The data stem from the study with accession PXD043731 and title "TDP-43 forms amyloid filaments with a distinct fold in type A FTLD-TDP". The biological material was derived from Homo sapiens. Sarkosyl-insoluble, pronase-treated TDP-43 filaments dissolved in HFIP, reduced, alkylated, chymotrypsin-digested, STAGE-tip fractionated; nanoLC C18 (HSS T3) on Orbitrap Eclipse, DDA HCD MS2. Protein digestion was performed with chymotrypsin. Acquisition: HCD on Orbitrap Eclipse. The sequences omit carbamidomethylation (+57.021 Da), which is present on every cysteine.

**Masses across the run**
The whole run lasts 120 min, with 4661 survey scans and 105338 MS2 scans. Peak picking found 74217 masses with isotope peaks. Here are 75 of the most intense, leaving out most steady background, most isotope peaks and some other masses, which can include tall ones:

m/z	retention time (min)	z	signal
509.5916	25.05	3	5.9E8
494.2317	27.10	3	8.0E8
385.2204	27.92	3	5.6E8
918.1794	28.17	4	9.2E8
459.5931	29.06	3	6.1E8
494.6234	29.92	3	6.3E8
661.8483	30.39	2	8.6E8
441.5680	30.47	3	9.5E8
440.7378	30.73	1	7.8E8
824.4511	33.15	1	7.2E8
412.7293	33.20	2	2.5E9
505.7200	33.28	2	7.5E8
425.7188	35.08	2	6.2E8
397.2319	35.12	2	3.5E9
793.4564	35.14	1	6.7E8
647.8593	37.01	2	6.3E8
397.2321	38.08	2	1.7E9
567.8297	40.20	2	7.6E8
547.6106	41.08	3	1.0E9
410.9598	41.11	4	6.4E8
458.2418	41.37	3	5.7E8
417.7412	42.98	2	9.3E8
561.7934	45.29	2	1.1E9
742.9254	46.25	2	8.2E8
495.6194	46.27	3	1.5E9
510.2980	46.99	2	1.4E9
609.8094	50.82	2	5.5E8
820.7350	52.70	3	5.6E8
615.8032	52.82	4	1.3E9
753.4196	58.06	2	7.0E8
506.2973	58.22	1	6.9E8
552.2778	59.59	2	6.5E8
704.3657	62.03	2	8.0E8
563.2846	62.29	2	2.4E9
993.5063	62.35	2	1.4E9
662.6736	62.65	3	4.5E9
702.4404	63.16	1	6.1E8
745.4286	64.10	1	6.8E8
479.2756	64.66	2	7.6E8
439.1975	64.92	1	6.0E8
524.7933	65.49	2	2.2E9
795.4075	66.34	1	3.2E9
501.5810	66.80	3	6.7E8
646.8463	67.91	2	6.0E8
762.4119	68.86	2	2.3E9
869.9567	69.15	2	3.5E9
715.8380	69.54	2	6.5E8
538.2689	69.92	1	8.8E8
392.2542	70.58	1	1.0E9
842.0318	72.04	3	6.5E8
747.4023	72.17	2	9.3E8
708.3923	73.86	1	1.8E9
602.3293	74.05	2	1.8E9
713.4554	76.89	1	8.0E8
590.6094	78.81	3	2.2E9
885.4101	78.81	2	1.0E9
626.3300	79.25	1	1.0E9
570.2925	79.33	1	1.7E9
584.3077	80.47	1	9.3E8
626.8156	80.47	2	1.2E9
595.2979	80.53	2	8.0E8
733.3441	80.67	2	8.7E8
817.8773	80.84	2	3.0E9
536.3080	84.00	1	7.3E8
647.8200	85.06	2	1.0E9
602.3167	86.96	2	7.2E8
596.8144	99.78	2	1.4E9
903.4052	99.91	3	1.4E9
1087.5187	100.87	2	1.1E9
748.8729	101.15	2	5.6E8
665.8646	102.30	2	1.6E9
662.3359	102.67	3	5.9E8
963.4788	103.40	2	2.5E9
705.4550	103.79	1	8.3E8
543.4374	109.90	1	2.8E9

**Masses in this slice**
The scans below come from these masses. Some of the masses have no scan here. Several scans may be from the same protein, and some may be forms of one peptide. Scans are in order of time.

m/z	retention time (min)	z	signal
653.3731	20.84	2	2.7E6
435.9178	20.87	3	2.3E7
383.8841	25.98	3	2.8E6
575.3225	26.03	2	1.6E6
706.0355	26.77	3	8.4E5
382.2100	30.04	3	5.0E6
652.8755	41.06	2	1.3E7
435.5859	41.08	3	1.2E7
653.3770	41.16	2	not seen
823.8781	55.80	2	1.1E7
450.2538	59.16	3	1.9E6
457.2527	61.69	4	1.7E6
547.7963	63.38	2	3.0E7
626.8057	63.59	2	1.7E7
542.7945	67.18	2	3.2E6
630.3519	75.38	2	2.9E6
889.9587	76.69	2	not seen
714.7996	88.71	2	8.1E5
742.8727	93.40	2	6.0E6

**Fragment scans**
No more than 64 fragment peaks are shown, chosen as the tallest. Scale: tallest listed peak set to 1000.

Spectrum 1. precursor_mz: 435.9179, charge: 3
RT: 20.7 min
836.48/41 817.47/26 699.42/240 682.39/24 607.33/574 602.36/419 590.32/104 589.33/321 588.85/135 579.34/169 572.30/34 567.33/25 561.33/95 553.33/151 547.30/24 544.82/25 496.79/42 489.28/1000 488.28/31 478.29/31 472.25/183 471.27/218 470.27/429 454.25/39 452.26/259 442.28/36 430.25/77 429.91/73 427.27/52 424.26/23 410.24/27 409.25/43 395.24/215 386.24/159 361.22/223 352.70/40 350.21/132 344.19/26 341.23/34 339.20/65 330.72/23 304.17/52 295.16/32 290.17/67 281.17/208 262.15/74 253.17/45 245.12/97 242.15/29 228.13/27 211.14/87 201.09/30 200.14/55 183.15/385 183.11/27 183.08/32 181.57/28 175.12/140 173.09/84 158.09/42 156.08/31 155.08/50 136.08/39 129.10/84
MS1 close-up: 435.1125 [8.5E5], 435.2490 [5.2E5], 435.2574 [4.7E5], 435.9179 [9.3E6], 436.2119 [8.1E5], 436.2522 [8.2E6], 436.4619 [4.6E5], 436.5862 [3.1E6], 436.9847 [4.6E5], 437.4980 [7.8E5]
Fragment annotation: 175.12 -> y1 +R, 262.15 -> y2 +S, 361.22 -> y3 +V, 489.28 -> y4 +Q, 602.36 -> y5 +I, 699.42 -> y6 +P, 350.21 -> y6^2, 836.48 -> y7 +H, 496.79 -> y8^2 +R, 553.33 -> y9^2 +L, 588.85 -> y10^2 +A, 201.09 -> b2 +EA, 470.27 -> b4 +LR, 607.33 -> b5 +H, 304.17 -> b5^2, 352.70 -> b6^2 +P, 817.47 -> b7 +I, 158.09 -> y1-17, 245.12 -> y2-17, 344.19 -> y3-17, 471.27 -> y4-18, 472.25 -> y4-17, 682.39 -> y6-17, 488.28 -> y8-17^2, 544.82 -> y9-17^2, 183.08 -> b2-18, 452.26 -> b4-18, 295.16 -> b5-18^2, 173.09 -> a2, 442.28 -> a4, 579.34 -> a5, 429.91 -> prec-18^3, 430.25 -> prec-17^3, 183.15 -> int PI-28, 200.14 -> int QV-28, 211.14 -> int PI, 228.13 -> int QV, 242.15 -> int IQ, 339.20 -> int PIQ, 478.29 -> int ALRH
Best hit: EALRHPIQVSR
Conf.: high
Protein: ATPase family AAA domain-containing protein 3A (ATAD3A, Q9NVI7) (or a close relative)

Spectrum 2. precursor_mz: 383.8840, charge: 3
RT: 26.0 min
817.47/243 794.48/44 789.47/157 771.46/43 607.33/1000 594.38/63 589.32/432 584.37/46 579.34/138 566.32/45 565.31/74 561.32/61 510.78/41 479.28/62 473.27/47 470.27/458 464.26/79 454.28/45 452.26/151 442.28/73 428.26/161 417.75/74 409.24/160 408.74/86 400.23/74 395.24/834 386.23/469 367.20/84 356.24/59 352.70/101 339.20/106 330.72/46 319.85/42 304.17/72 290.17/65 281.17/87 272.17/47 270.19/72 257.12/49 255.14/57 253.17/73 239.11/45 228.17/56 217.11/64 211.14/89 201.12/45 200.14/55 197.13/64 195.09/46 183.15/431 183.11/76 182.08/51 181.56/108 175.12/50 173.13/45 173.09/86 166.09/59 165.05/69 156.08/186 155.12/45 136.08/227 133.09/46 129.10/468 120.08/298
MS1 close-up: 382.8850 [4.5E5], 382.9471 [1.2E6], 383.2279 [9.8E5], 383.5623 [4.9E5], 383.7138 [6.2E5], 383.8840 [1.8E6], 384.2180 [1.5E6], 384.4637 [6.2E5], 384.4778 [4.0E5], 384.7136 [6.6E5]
Compared with scan 1, this peptide measures about 156.10 Da lighter. Recurring here: that scan's b4, b5, b5^2, b6^2 and b7.
Fragment annotation: 470.27 -> b4, 607.33 -> b5 +H, 304.17 -> b5^2, 352.70 -> b6^2 +P, 817.47 -> b7 +I, 409.24 -> b7^2, 473.27 -> b8^2 +Q, 452.26 -> b4-18, 589.32 -> b5-18, 400.23 -> b7-18^2, 464.26 -> b8-18^2, 173.09 -> a2, 442.28 -> a4, 579.34 -> a5, 789.47 -> a7, 339.20 -> int PIQ
Best hit: EALRHPIQVS
Conf.: high
Protein: ATPase family AAA domain-containing protein 3A (ATAD3A, Q9NVI7) (or a close relative)

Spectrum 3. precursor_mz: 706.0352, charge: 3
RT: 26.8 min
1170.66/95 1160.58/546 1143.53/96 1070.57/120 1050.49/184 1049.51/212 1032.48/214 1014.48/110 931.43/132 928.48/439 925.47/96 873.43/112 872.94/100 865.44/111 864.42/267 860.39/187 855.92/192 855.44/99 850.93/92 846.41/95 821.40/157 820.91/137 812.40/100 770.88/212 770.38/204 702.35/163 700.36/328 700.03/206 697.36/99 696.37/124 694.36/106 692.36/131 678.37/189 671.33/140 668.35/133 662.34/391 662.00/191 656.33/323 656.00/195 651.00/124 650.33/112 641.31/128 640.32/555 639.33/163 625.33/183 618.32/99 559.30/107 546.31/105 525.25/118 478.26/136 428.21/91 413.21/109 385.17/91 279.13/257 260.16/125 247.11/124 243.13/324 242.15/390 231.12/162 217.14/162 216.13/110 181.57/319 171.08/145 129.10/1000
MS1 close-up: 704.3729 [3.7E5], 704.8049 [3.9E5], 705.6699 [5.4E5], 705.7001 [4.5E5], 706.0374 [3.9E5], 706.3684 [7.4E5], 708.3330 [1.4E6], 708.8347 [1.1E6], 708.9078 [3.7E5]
Fragment annotation: 260.16 -> y2 +QL, 478.26 -> y8^2, 860.39 -> b7, 931.43 -> b8 +A, 1032.48 -> b9 +T, 1160.58 -> b10 +K, 770.38 -> b13^2 +HLE, 820.91 -> b14^2 +T, 864.42 -> b15^2 +S, 928.48 -> b16^2 +K, 242.15 -> y2-18, 243.13 -> y2-17, 559.30 -> y5-17, 1014.48 -> b9-18, 1143.53 -> b10-17, 640.32 -> b11-18^2, 812.40 -> b14-17^2, 855.92 -> b15-17^2, 217.14 -> a2, 700.03 -> prec-17^3, 770.88 -> b13^2 isotope
Best hit: LMSRNEEATKHLETSKQL at M+1
Conf.: fairly high
Protein: RNA-binding protein FXR2 (FXR2, P51116)

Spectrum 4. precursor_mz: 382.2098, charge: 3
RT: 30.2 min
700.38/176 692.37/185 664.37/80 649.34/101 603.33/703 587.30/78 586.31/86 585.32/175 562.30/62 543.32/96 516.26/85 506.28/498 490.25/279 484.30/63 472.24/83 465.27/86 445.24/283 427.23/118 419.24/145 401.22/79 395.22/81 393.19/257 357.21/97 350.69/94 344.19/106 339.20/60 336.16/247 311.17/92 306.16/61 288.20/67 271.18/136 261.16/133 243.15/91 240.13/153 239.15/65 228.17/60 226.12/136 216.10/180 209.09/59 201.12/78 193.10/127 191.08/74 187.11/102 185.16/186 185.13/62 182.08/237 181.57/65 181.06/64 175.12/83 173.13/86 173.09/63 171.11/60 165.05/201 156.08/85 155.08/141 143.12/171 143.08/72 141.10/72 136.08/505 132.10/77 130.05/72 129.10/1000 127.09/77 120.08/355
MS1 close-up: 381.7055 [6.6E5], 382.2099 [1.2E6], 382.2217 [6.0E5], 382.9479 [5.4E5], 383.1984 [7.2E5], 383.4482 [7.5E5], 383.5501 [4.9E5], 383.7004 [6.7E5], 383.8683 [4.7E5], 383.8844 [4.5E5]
Fragment annotation: 132.10 -> y1 +L, 288.20 -> y2 +R, 419.24 -> y3 +M, 506.28 -> y4 +S, 603.33 -> y5 +P, 700.38 -> y6 +P, 350.69 -> y6^2, 401.22 -> y7^2 +T, 465.27 -> y8^2 +K, 216.10 -> b2 +SQ, 344.19 -> b3 +K, 445.24 -> b4 +T, 271.18 -> y2-17, 585.32 -> y5-18, 586.31 -> y5-17, 427.23 -> b4-18, 311.17 -> b6-18^2, 472.24 -> int PSMR
Best hit: SQKTPPSMRL
Conf.: high
Protein: Actin-like protein 6B (ACTL6B, O94805) (or a close relative)

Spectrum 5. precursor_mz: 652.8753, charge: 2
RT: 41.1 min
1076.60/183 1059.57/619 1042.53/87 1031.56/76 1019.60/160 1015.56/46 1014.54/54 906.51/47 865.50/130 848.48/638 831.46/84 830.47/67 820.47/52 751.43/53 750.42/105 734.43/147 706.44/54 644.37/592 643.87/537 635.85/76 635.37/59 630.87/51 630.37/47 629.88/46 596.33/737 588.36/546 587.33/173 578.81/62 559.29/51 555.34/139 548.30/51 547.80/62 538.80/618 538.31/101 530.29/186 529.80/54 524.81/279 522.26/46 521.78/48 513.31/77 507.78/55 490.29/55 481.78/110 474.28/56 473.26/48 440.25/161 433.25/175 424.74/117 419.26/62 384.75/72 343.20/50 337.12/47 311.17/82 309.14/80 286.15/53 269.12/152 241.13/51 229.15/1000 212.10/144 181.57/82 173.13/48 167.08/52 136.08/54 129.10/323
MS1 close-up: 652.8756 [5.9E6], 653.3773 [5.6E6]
Fragment annotation: 229.15 -> y2 +PL, 343.20 -> y3 +N, 440.25 -> y4 +P, 750.42 -> y7 +PVN, 906.51 -> y8 +R, 1019.60 -> y9 +L, 588.36 -> y10^2 +R, 286.15 -> b2 +ER, 555.34 -> b4 +LR, 865.50 -> b7 +PVN, 433.25 -> b7^2, 481.78 -> b8^2 +P, 1076.60 -> b9 +N, 538.80 -> b9^2, 587.33 -> b10^2 +P, 269.12 -> b2-17, 538.31 -> b4-17, 635.37 -> b5-17, 734.43 -> b6-17, 848.48 -> b7-17, 424.74 -> b7-17^2, 473.26 -> b8-17^2, 1059.57 -> b9-17, 529.80 -> b9-18^2, 530.29 -> b9-17^2, 578.81 -> b10-17^2, 643.87 -> prec-18^2, 644.37 -> prec-17^2, 212.10 -> int NP, 311.17 -> int PVN
Best hit: ERLRPVNPNPL
Conf.: high
Protein: RNA-binding protein FXR2 (FXR2, P51116)

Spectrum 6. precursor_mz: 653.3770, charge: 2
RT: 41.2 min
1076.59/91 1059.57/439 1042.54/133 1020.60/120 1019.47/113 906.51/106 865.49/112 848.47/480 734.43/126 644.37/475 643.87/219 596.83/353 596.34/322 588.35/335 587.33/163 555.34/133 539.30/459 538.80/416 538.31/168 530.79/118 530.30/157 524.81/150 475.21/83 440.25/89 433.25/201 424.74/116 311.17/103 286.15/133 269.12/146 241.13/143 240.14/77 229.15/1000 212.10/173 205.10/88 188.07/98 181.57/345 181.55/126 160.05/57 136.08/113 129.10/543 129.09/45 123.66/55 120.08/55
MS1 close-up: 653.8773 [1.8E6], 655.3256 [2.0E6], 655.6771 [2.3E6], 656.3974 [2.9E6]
Fragment annotation: 229.15 -> y2 +PL, 440.25 -> y4 +PN, 906.51 -> y8, 588.35 -> y10^2 +RL, 286.15 -> b2 +ER, 555.34 -> b4 +LR, 865.49 -> b7 +PVN, 433.25 -> b7^2, 1076.59 -> b9 +PN, 538.80 -> b9^2, 587.33 -> b10^2 +P, 269.12 -> b2-17, 538.31 -> b4-17, 734.43 -> b6-17, 848.47 -> b7-17, 424.74 -> b7-17^2, 1059.57 -> b9-17, 643.87 -> prec-18^2, 644.37 -> prec-17^2, 212.10 -> int NP, 311.17 -> int PVN, 539.30 -> b9^2 isotope
Best hit: ERLRPVNPNPL at M+1
Conf.: high
Protein: RNA-binding protein FXR2 (FXR2, P51116)

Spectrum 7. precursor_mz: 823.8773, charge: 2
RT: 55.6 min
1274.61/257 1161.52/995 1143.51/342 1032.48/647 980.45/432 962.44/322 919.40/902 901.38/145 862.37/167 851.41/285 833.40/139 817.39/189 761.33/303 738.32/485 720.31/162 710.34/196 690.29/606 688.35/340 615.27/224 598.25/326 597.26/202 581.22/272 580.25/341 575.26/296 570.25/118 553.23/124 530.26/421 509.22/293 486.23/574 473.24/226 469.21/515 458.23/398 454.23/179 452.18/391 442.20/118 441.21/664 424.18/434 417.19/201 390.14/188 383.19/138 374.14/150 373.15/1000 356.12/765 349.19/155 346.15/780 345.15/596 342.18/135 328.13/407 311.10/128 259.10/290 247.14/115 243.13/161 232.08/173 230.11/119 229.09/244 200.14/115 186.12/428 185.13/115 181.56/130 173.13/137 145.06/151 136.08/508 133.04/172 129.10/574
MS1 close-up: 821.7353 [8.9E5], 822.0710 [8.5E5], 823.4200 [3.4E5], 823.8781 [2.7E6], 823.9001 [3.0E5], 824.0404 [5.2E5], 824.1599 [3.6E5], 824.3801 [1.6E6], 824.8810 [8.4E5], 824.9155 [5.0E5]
Fragment annotation: 345.15 -> y2 +YY, 473.24 -> y3 +K, 530.26 -> y4 +G, 690.29 -> y5 +C, 761.33 -> y6 +A, 862.37 -> y7 +T, 919.40 -> y8 +G, 1032.48 -> y9 +L, 1161.52 -> y10 +E, 1274.61 -> y11 +I, 145.06 -> b2 +SG, 259.10 -> b3 +N, 373.15 -> b4 +N, 486.23 -> b5 +I, 615.27 -> b6 +E, 901.38 -> y8-18, 1143.51 -> y10-18, 356.12 -> b4-17, 469.21 -> b5-17, 597.26 -> b6-18, 598.25 -> b6-17, 458.23 -> a5, 186.12 -> int GK, 229.09 -> int NN, 230.11 -> int GTA, 232.08 -> int AC, 243.13 -> int IE, 342.18 -> int NNI, 346.15 -> int CGK, 349.19 -> int GKY, 390.14 -> int GTAC, 417.19 -> int ACGK, 509.22 -> int CGKY, 133.04 -> Imm-C(cam), 136.08 -> Imm-Y
Best hit: SGNNIELGTACGKYY
Conf.: high
Protein: Large ribosomal subunit protein eL30 (RPL30, P62888)

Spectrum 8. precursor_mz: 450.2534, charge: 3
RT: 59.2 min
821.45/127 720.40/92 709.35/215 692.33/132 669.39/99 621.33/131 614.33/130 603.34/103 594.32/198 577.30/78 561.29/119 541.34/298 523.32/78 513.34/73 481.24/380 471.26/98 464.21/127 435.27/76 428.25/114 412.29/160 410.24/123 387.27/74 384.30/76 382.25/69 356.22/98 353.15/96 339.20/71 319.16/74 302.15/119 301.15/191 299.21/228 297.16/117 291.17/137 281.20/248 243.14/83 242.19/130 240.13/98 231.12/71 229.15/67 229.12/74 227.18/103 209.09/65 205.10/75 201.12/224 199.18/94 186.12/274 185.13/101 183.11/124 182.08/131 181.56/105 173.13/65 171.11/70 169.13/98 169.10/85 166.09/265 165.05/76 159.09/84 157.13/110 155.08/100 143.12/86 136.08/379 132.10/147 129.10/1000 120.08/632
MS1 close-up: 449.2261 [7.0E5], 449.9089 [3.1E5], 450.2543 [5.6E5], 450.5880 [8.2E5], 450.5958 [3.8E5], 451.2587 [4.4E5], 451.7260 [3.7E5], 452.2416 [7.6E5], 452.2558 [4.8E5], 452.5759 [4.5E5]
Fragment annotation: 182.08 -> y1 +Y, 353.15 -> y3 +NG, 481.24 -> y4 +K, 594.32 -> y5 +L, 709.35 -> y6 +D, 186.12 -> b2 +GK, 299.21 -> b3 +I, 412.29 -> b4 +L, 541.34 -> b5 +E, 464.21 -> y4-17, 577.30 -> y5-17, 692.33 -> y6-17, 169.10 -> b2-17, 281.20 -> b3-18, 523.32 -> b5-18, 384.30 -> a4, 513.34 -> a5, 471.26 -> int DLKN, 136.08 -> Imm-Y
Best hit: GKILEVDLKNGY
Conf.: high
Protein: Serine/arginine-rich splicing factor 4 (SRSF4, Q08170)

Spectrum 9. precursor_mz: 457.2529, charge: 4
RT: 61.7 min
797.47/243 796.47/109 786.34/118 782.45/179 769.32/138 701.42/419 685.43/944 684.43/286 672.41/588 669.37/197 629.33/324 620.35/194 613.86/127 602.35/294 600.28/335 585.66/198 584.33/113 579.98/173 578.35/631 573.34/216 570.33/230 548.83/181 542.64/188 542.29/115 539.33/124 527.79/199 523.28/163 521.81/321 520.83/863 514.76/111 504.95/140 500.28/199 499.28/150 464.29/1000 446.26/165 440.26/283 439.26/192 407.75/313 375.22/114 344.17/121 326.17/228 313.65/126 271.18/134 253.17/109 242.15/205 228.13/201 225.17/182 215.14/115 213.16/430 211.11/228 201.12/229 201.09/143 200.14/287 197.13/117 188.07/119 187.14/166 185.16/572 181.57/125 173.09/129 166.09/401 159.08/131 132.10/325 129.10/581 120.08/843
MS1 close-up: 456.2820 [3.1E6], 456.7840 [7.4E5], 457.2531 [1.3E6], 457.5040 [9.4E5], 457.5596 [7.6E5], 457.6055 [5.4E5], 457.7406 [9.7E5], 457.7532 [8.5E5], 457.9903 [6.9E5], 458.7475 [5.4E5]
Fragment annotation: 132.10 -> y1 +L, 407.75 -> y6^2, 464.29 -> y7^2 +I, 520.83 -> y8^2 +I, 578.35 -> y9^2 +D, 613.86 -> y10^2 +A, 542.64 -> y13^3 +REN, 585.66 -> y14^3 +E, 201.09 -> b2 +AE, 600.28 -> b5 +REN, 786.34 -> b7 +AD, 271.18 -> y2-17, 796.47 -> y6-18, 797.47 -> y6-17, 769.32 -> b7-17, 173.09 -> a2
Best hit: AERENADIIREQIRL
Conf.: high
Protein: ATPase family AAA domain-containing protein 3A (ATAD3A, Q9NVI7) (or a close relative)

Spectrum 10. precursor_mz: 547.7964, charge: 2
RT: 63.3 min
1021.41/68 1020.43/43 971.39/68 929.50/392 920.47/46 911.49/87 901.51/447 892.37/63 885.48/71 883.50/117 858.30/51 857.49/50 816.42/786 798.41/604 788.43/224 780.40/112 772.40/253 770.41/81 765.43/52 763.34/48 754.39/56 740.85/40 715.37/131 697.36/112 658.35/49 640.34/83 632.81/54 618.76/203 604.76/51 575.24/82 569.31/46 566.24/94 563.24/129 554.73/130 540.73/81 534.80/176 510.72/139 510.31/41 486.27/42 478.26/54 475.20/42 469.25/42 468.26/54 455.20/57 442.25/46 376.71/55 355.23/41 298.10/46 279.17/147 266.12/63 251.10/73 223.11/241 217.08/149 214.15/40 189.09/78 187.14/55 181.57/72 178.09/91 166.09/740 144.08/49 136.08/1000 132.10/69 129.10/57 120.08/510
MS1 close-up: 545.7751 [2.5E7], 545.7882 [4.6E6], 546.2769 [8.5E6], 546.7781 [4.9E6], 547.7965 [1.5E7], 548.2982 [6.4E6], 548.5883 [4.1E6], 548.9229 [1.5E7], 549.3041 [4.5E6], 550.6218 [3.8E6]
Fragment annotation: 166.09 -> y1 +F, 279.17 -> y2 +L, 765.43 -> y7, 217.08 -> b2 +ES, 486.27 -> b4 +IR, 658.35 -> b6 +TA, 715.37 -> b7 +G, 816.42 -> b8 +T, 929.50 -> b9 +L, 468.26 -> b4-18, 569.31 -> b5-18, 640.34 -> b6-18, 697.36 -> b7-18, 798.41 -> b8-18, 911.49 -> b9-18, 189.09 -> a2, 788.43 -> a8, 901.51 -> a9, 120.08 -> Imm-F
Best hit: ESIRTAGTLF
Conf.: high
Protein: ATPase family AAA domain-containing protein 3A (ATAD3A, Q9NVI7) (or a close relative)

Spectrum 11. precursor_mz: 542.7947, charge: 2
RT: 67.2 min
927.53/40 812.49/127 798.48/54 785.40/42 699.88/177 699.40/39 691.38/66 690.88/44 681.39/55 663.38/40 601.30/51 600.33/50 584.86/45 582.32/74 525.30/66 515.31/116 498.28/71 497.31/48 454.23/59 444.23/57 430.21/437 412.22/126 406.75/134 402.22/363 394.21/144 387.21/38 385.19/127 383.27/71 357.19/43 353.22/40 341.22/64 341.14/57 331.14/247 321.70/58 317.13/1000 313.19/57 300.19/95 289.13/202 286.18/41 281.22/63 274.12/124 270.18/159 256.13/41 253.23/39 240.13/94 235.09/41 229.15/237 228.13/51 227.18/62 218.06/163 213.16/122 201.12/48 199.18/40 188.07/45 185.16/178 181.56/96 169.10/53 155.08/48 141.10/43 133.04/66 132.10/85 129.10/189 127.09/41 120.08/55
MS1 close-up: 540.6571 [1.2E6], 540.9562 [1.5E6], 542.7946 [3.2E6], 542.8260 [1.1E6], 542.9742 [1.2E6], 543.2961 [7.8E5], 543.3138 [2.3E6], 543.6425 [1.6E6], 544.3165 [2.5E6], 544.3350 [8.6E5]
Fragment annotation: -
Best hit: not identified

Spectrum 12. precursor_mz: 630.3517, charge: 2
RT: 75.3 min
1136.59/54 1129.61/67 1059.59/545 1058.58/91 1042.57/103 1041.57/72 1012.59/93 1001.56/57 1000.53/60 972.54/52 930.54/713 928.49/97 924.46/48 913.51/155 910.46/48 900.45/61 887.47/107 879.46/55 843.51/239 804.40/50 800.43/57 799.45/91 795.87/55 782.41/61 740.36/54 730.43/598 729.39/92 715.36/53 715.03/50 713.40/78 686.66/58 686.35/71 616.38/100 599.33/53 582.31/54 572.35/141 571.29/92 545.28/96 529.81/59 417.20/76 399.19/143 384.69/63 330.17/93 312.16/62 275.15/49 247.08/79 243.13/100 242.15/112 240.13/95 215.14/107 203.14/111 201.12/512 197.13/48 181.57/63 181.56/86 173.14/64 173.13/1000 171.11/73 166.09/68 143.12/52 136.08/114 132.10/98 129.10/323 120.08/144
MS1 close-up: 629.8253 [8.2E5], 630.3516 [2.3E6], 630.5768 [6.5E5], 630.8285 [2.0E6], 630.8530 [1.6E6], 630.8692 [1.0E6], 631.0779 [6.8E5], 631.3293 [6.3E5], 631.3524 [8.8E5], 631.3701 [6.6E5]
Fragment annotation: 132.10 -> y1 +L, 616.38 -> y5, 730.43 -> y6 +N, 843.51 -> y7 +I, 930.54 -> y8 +S, 1059.59 -> y9 +E, 201.12 -> b2 +SL, 330.17 -> b3 +E, 417.20 -> b4 +S, 887.47 -> b8, 242.15 -> y2-18, 243.13 -> y2-17, 713.40 -> y6-17, 913.51 -> y8-17, 1041.57 -> y9-18, 1042.57 -> y9-17, 312.16 -> b3-18, 399.19 -> b4-18, 173.13 -> a2
Best hit: SLESINSRLQL
Conf.: high
Protein: Large ribosomal subunit protein eL30 (RPL30, P62888)

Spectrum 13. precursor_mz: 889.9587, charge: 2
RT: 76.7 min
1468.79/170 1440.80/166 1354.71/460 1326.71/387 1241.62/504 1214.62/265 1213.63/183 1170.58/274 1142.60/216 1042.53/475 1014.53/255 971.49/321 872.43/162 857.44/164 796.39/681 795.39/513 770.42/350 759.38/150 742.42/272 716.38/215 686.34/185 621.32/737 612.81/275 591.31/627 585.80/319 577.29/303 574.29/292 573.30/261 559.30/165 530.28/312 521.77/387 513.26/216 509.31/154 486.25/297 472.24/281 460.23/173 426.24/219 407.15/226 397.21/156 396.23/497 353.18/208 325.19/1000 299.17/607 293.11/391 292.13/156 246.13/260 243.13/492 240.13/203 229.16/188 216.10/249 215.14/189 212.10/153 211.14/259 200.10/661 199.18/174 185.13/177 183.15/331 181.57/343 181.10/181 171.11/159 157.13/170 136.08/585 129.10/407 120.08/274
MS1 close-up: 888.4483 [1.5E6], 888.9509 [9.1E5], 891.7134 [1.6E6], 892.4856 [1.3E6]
Fragment annotation: 770.42 -> b7, 857.44 -> b8 +S, 971.49 -> b9 +N, 486.25 -> b9^2, 1042.53 -> b10 +A, 521.77 -> b10^2, 1170.58 -> b11 +Q, 585.80 -> b11^2, 1241.62 -> b12 +A, 621.32 -> b12^2, 1354.71 -> b13 +L, 293.11 -> y2-18, 240.13 -> b3-18, 577.29 -> b11-17^2, 612.81 -> b12-17^2, 129.10 -> a2, 742.42 -> a7, 1014.53 -> a10, 1142.60 -> a11, 1213.63 -> a12, 1326.71 -> a13, 136.08 -> Imm-Y, 1214.62 -> a12 isotope
Best hit: VGTRENISNAQALLEY at M+1
Conf.: fairly high
Protein: RNA-binding protein FXR2 (FXR2, P51116)

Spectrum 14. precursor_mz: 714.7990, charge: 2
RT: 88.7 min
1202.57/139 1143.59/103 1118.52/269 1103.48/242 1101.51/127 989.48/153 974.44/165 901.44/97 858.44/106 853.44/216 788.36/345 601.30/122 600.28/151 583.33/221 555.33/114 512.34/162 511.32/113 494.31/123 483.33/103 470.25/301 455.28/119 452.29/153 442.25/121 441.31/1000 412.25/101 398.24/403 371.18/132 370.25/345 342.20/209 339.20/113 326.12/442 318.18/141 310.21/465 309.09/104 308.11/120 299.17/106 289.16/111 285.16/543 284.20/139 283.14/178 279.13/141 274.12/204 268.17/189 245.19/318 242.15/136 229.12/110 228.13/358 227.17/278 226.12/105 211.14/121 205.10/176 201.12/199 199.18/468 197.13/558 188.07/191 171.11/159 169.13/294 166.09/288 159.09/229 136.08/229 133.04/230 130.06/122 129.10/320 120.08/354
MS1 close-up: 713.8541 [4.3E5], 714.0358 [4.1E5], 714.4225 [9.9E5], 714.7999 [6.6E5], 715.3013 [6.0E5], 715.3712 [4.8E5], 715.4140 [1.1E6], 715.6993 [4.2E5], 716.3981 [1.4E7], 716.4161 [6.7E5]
Fragment annotation: 166.09 -> y1 +F, 326.12 -> y2 +C, 788.36 -> b7, 974.44 -> b8 +W, 1103.48 -> b9 +E, 308.11 -> y2-18, 226.12 -> b2-17, 283.14 -> b3-17, 120.08 -> Imm-F, 133.04 -> Imm-C(cam), 159.09 -> Imm-W
Best hit: KNGMIEDWECF
Conf.: fairly high
Protein: Actin-like protein 6B (ACTL6B, O94805)

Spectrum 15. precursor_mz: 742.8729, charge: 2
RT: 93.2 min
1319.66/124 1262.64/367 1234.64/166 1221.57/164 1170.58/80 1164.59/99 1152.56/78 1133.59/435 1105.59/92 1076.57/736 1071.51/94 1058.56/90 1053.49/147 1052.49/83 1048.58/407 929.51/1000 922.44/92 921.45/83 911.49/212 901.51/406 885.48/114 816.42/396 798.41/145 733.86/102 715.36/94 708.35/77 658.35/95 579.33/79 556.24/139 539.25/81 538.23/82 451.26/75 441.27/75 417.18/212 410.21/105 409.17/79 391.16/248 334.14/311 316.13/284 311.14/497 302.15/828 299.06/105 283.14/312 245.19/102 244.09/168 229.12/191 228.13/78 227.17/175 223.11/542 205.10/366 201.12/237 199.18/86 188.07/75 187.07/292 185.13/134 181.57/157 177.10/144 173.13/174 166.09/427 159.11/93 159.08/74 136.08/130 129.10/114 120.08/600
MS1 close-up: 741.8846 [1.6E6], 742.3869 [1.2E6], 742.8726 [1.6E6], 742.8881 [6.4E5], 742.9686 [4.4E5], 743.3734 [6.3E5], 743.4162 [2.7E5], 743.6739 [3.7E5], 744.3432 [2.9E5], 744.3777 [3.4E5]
Against scan 10, the neutral mass is about 390.15 Da heavier. Recurring here: that scan's b6, b8, b9 and y1.
Fragment annotation: 166.09 -> y1 +F, 223.11 -> y2 +G, 409.17 -> y4 +GE, 556.24 -> y5 +F, 658.35 -> b6, 816.42 -> b8 +GT, 929.51 -> b9 +L, 1076.57 -> b10 +F, 1133.59 -> b11 +G, 1262.64 -> b12 +E, 1319.66 -> b13 +G, 205.10 -> y2-18, 334.14 -> y3-18, 391.16 -> y4-18, 538.23 -> y5-18, 798.41 -> b8-18, 911.49 -> b9-18, 1058.56 -> b10-18, 901.51 -> a9, 1048.58 -> a10, 1105.59 -> a11, 1234.64 -> a12, 733.86 -> prec-18^2, 159.08 -> int GT, 173.13 -> int SI-28, 187.07 -> int GE, 201.12 -> int SI, 244.09 -> int GEG, 120.08 -> Imm-F
Best hit: ESIRTAGTLFGEGF
Conf.: high
Protein: ATPase family AAA domain-containing protein 3A (ATAD3A, Q9NVI7) (or a close relative)

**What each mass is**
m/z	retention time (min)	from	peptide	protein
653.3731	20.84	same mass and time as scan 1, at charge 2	EALRHPIQVSR	ATAD3A (or a close relative)
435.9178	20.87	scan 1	EALRHPIQVSR	ATAD3A (or a close relative)
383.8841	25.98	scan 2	EALRHPIQVS	ATAD3A (or a close relative)
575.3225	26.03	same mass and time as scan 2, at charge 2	EALRHPIQVS	ATAD3A (or a close relative)
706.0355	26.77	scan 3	LMSRNEEATKHLETSKQL at M+1	FXR2
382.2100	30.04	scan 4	SQKTPPSMRL	ACTL6B (or a close relative)
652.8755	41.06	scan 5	ERLRPVNPNPL	FXR2
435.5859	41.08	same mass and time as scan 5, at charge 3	ERLRPVNPNPL	FXR2
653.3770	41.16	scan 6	ERLRPVNPNPL at M+1	FXR2
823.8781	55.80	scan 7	SGNNIELGTACGKYY	RPL30
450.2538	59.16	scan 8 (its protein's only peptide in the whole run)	GKILEVDLKNGY	SRSF4 (rests on one peptide)
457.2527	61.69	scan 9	AERENADIIREQIRL	ATAD3A (or a close relative)
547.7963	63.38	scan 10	ESIRTAGTLF	ATAD3A (or a close relative)
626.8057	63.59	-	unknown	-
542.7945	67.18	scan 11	unknown	-
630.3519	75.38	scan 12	SLESINSRLQL	RPL30
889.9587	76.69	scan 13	VGTRENISNAQALLEY at M+1	FXR2
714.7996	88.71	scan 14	KNGMIEDWECF	ACTL6B
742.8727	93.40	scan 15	ESIRTAGTLFGEGF	ATAD3A (or a close relative)

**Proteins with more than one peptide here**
- Scans 1, 2, 9, 10 and 15: 5 peptides of ATPase family AAA domain-containing protein 3A (ATAD3A, Q9NVI7). These scans cover residues 199-213, 224-237 and 295-305 of its 586 residues. Each could also come from a close relative.
- Scans 3, 5, 6 and 13: 3 peptides of RNA-binding protein FXR2 (FXR2, P51116). These scans cover residues 120-130, 208-225 and 348-363 of its 673 residues.
- Scans 4 and 14: 2 peptides of Actin-like protein 6B (ACTL6B, O94805). These scans cover residues 86-96 and 366-375 of its 426 residues. 1 of the peptides could also come from a close relative.
- Scans 7 and 12: 2 peptides of Large ribosomal subunit protein eL30 (RPL30, P62888). These scans cover residues 10-20 and 75-89 of its 115 residues.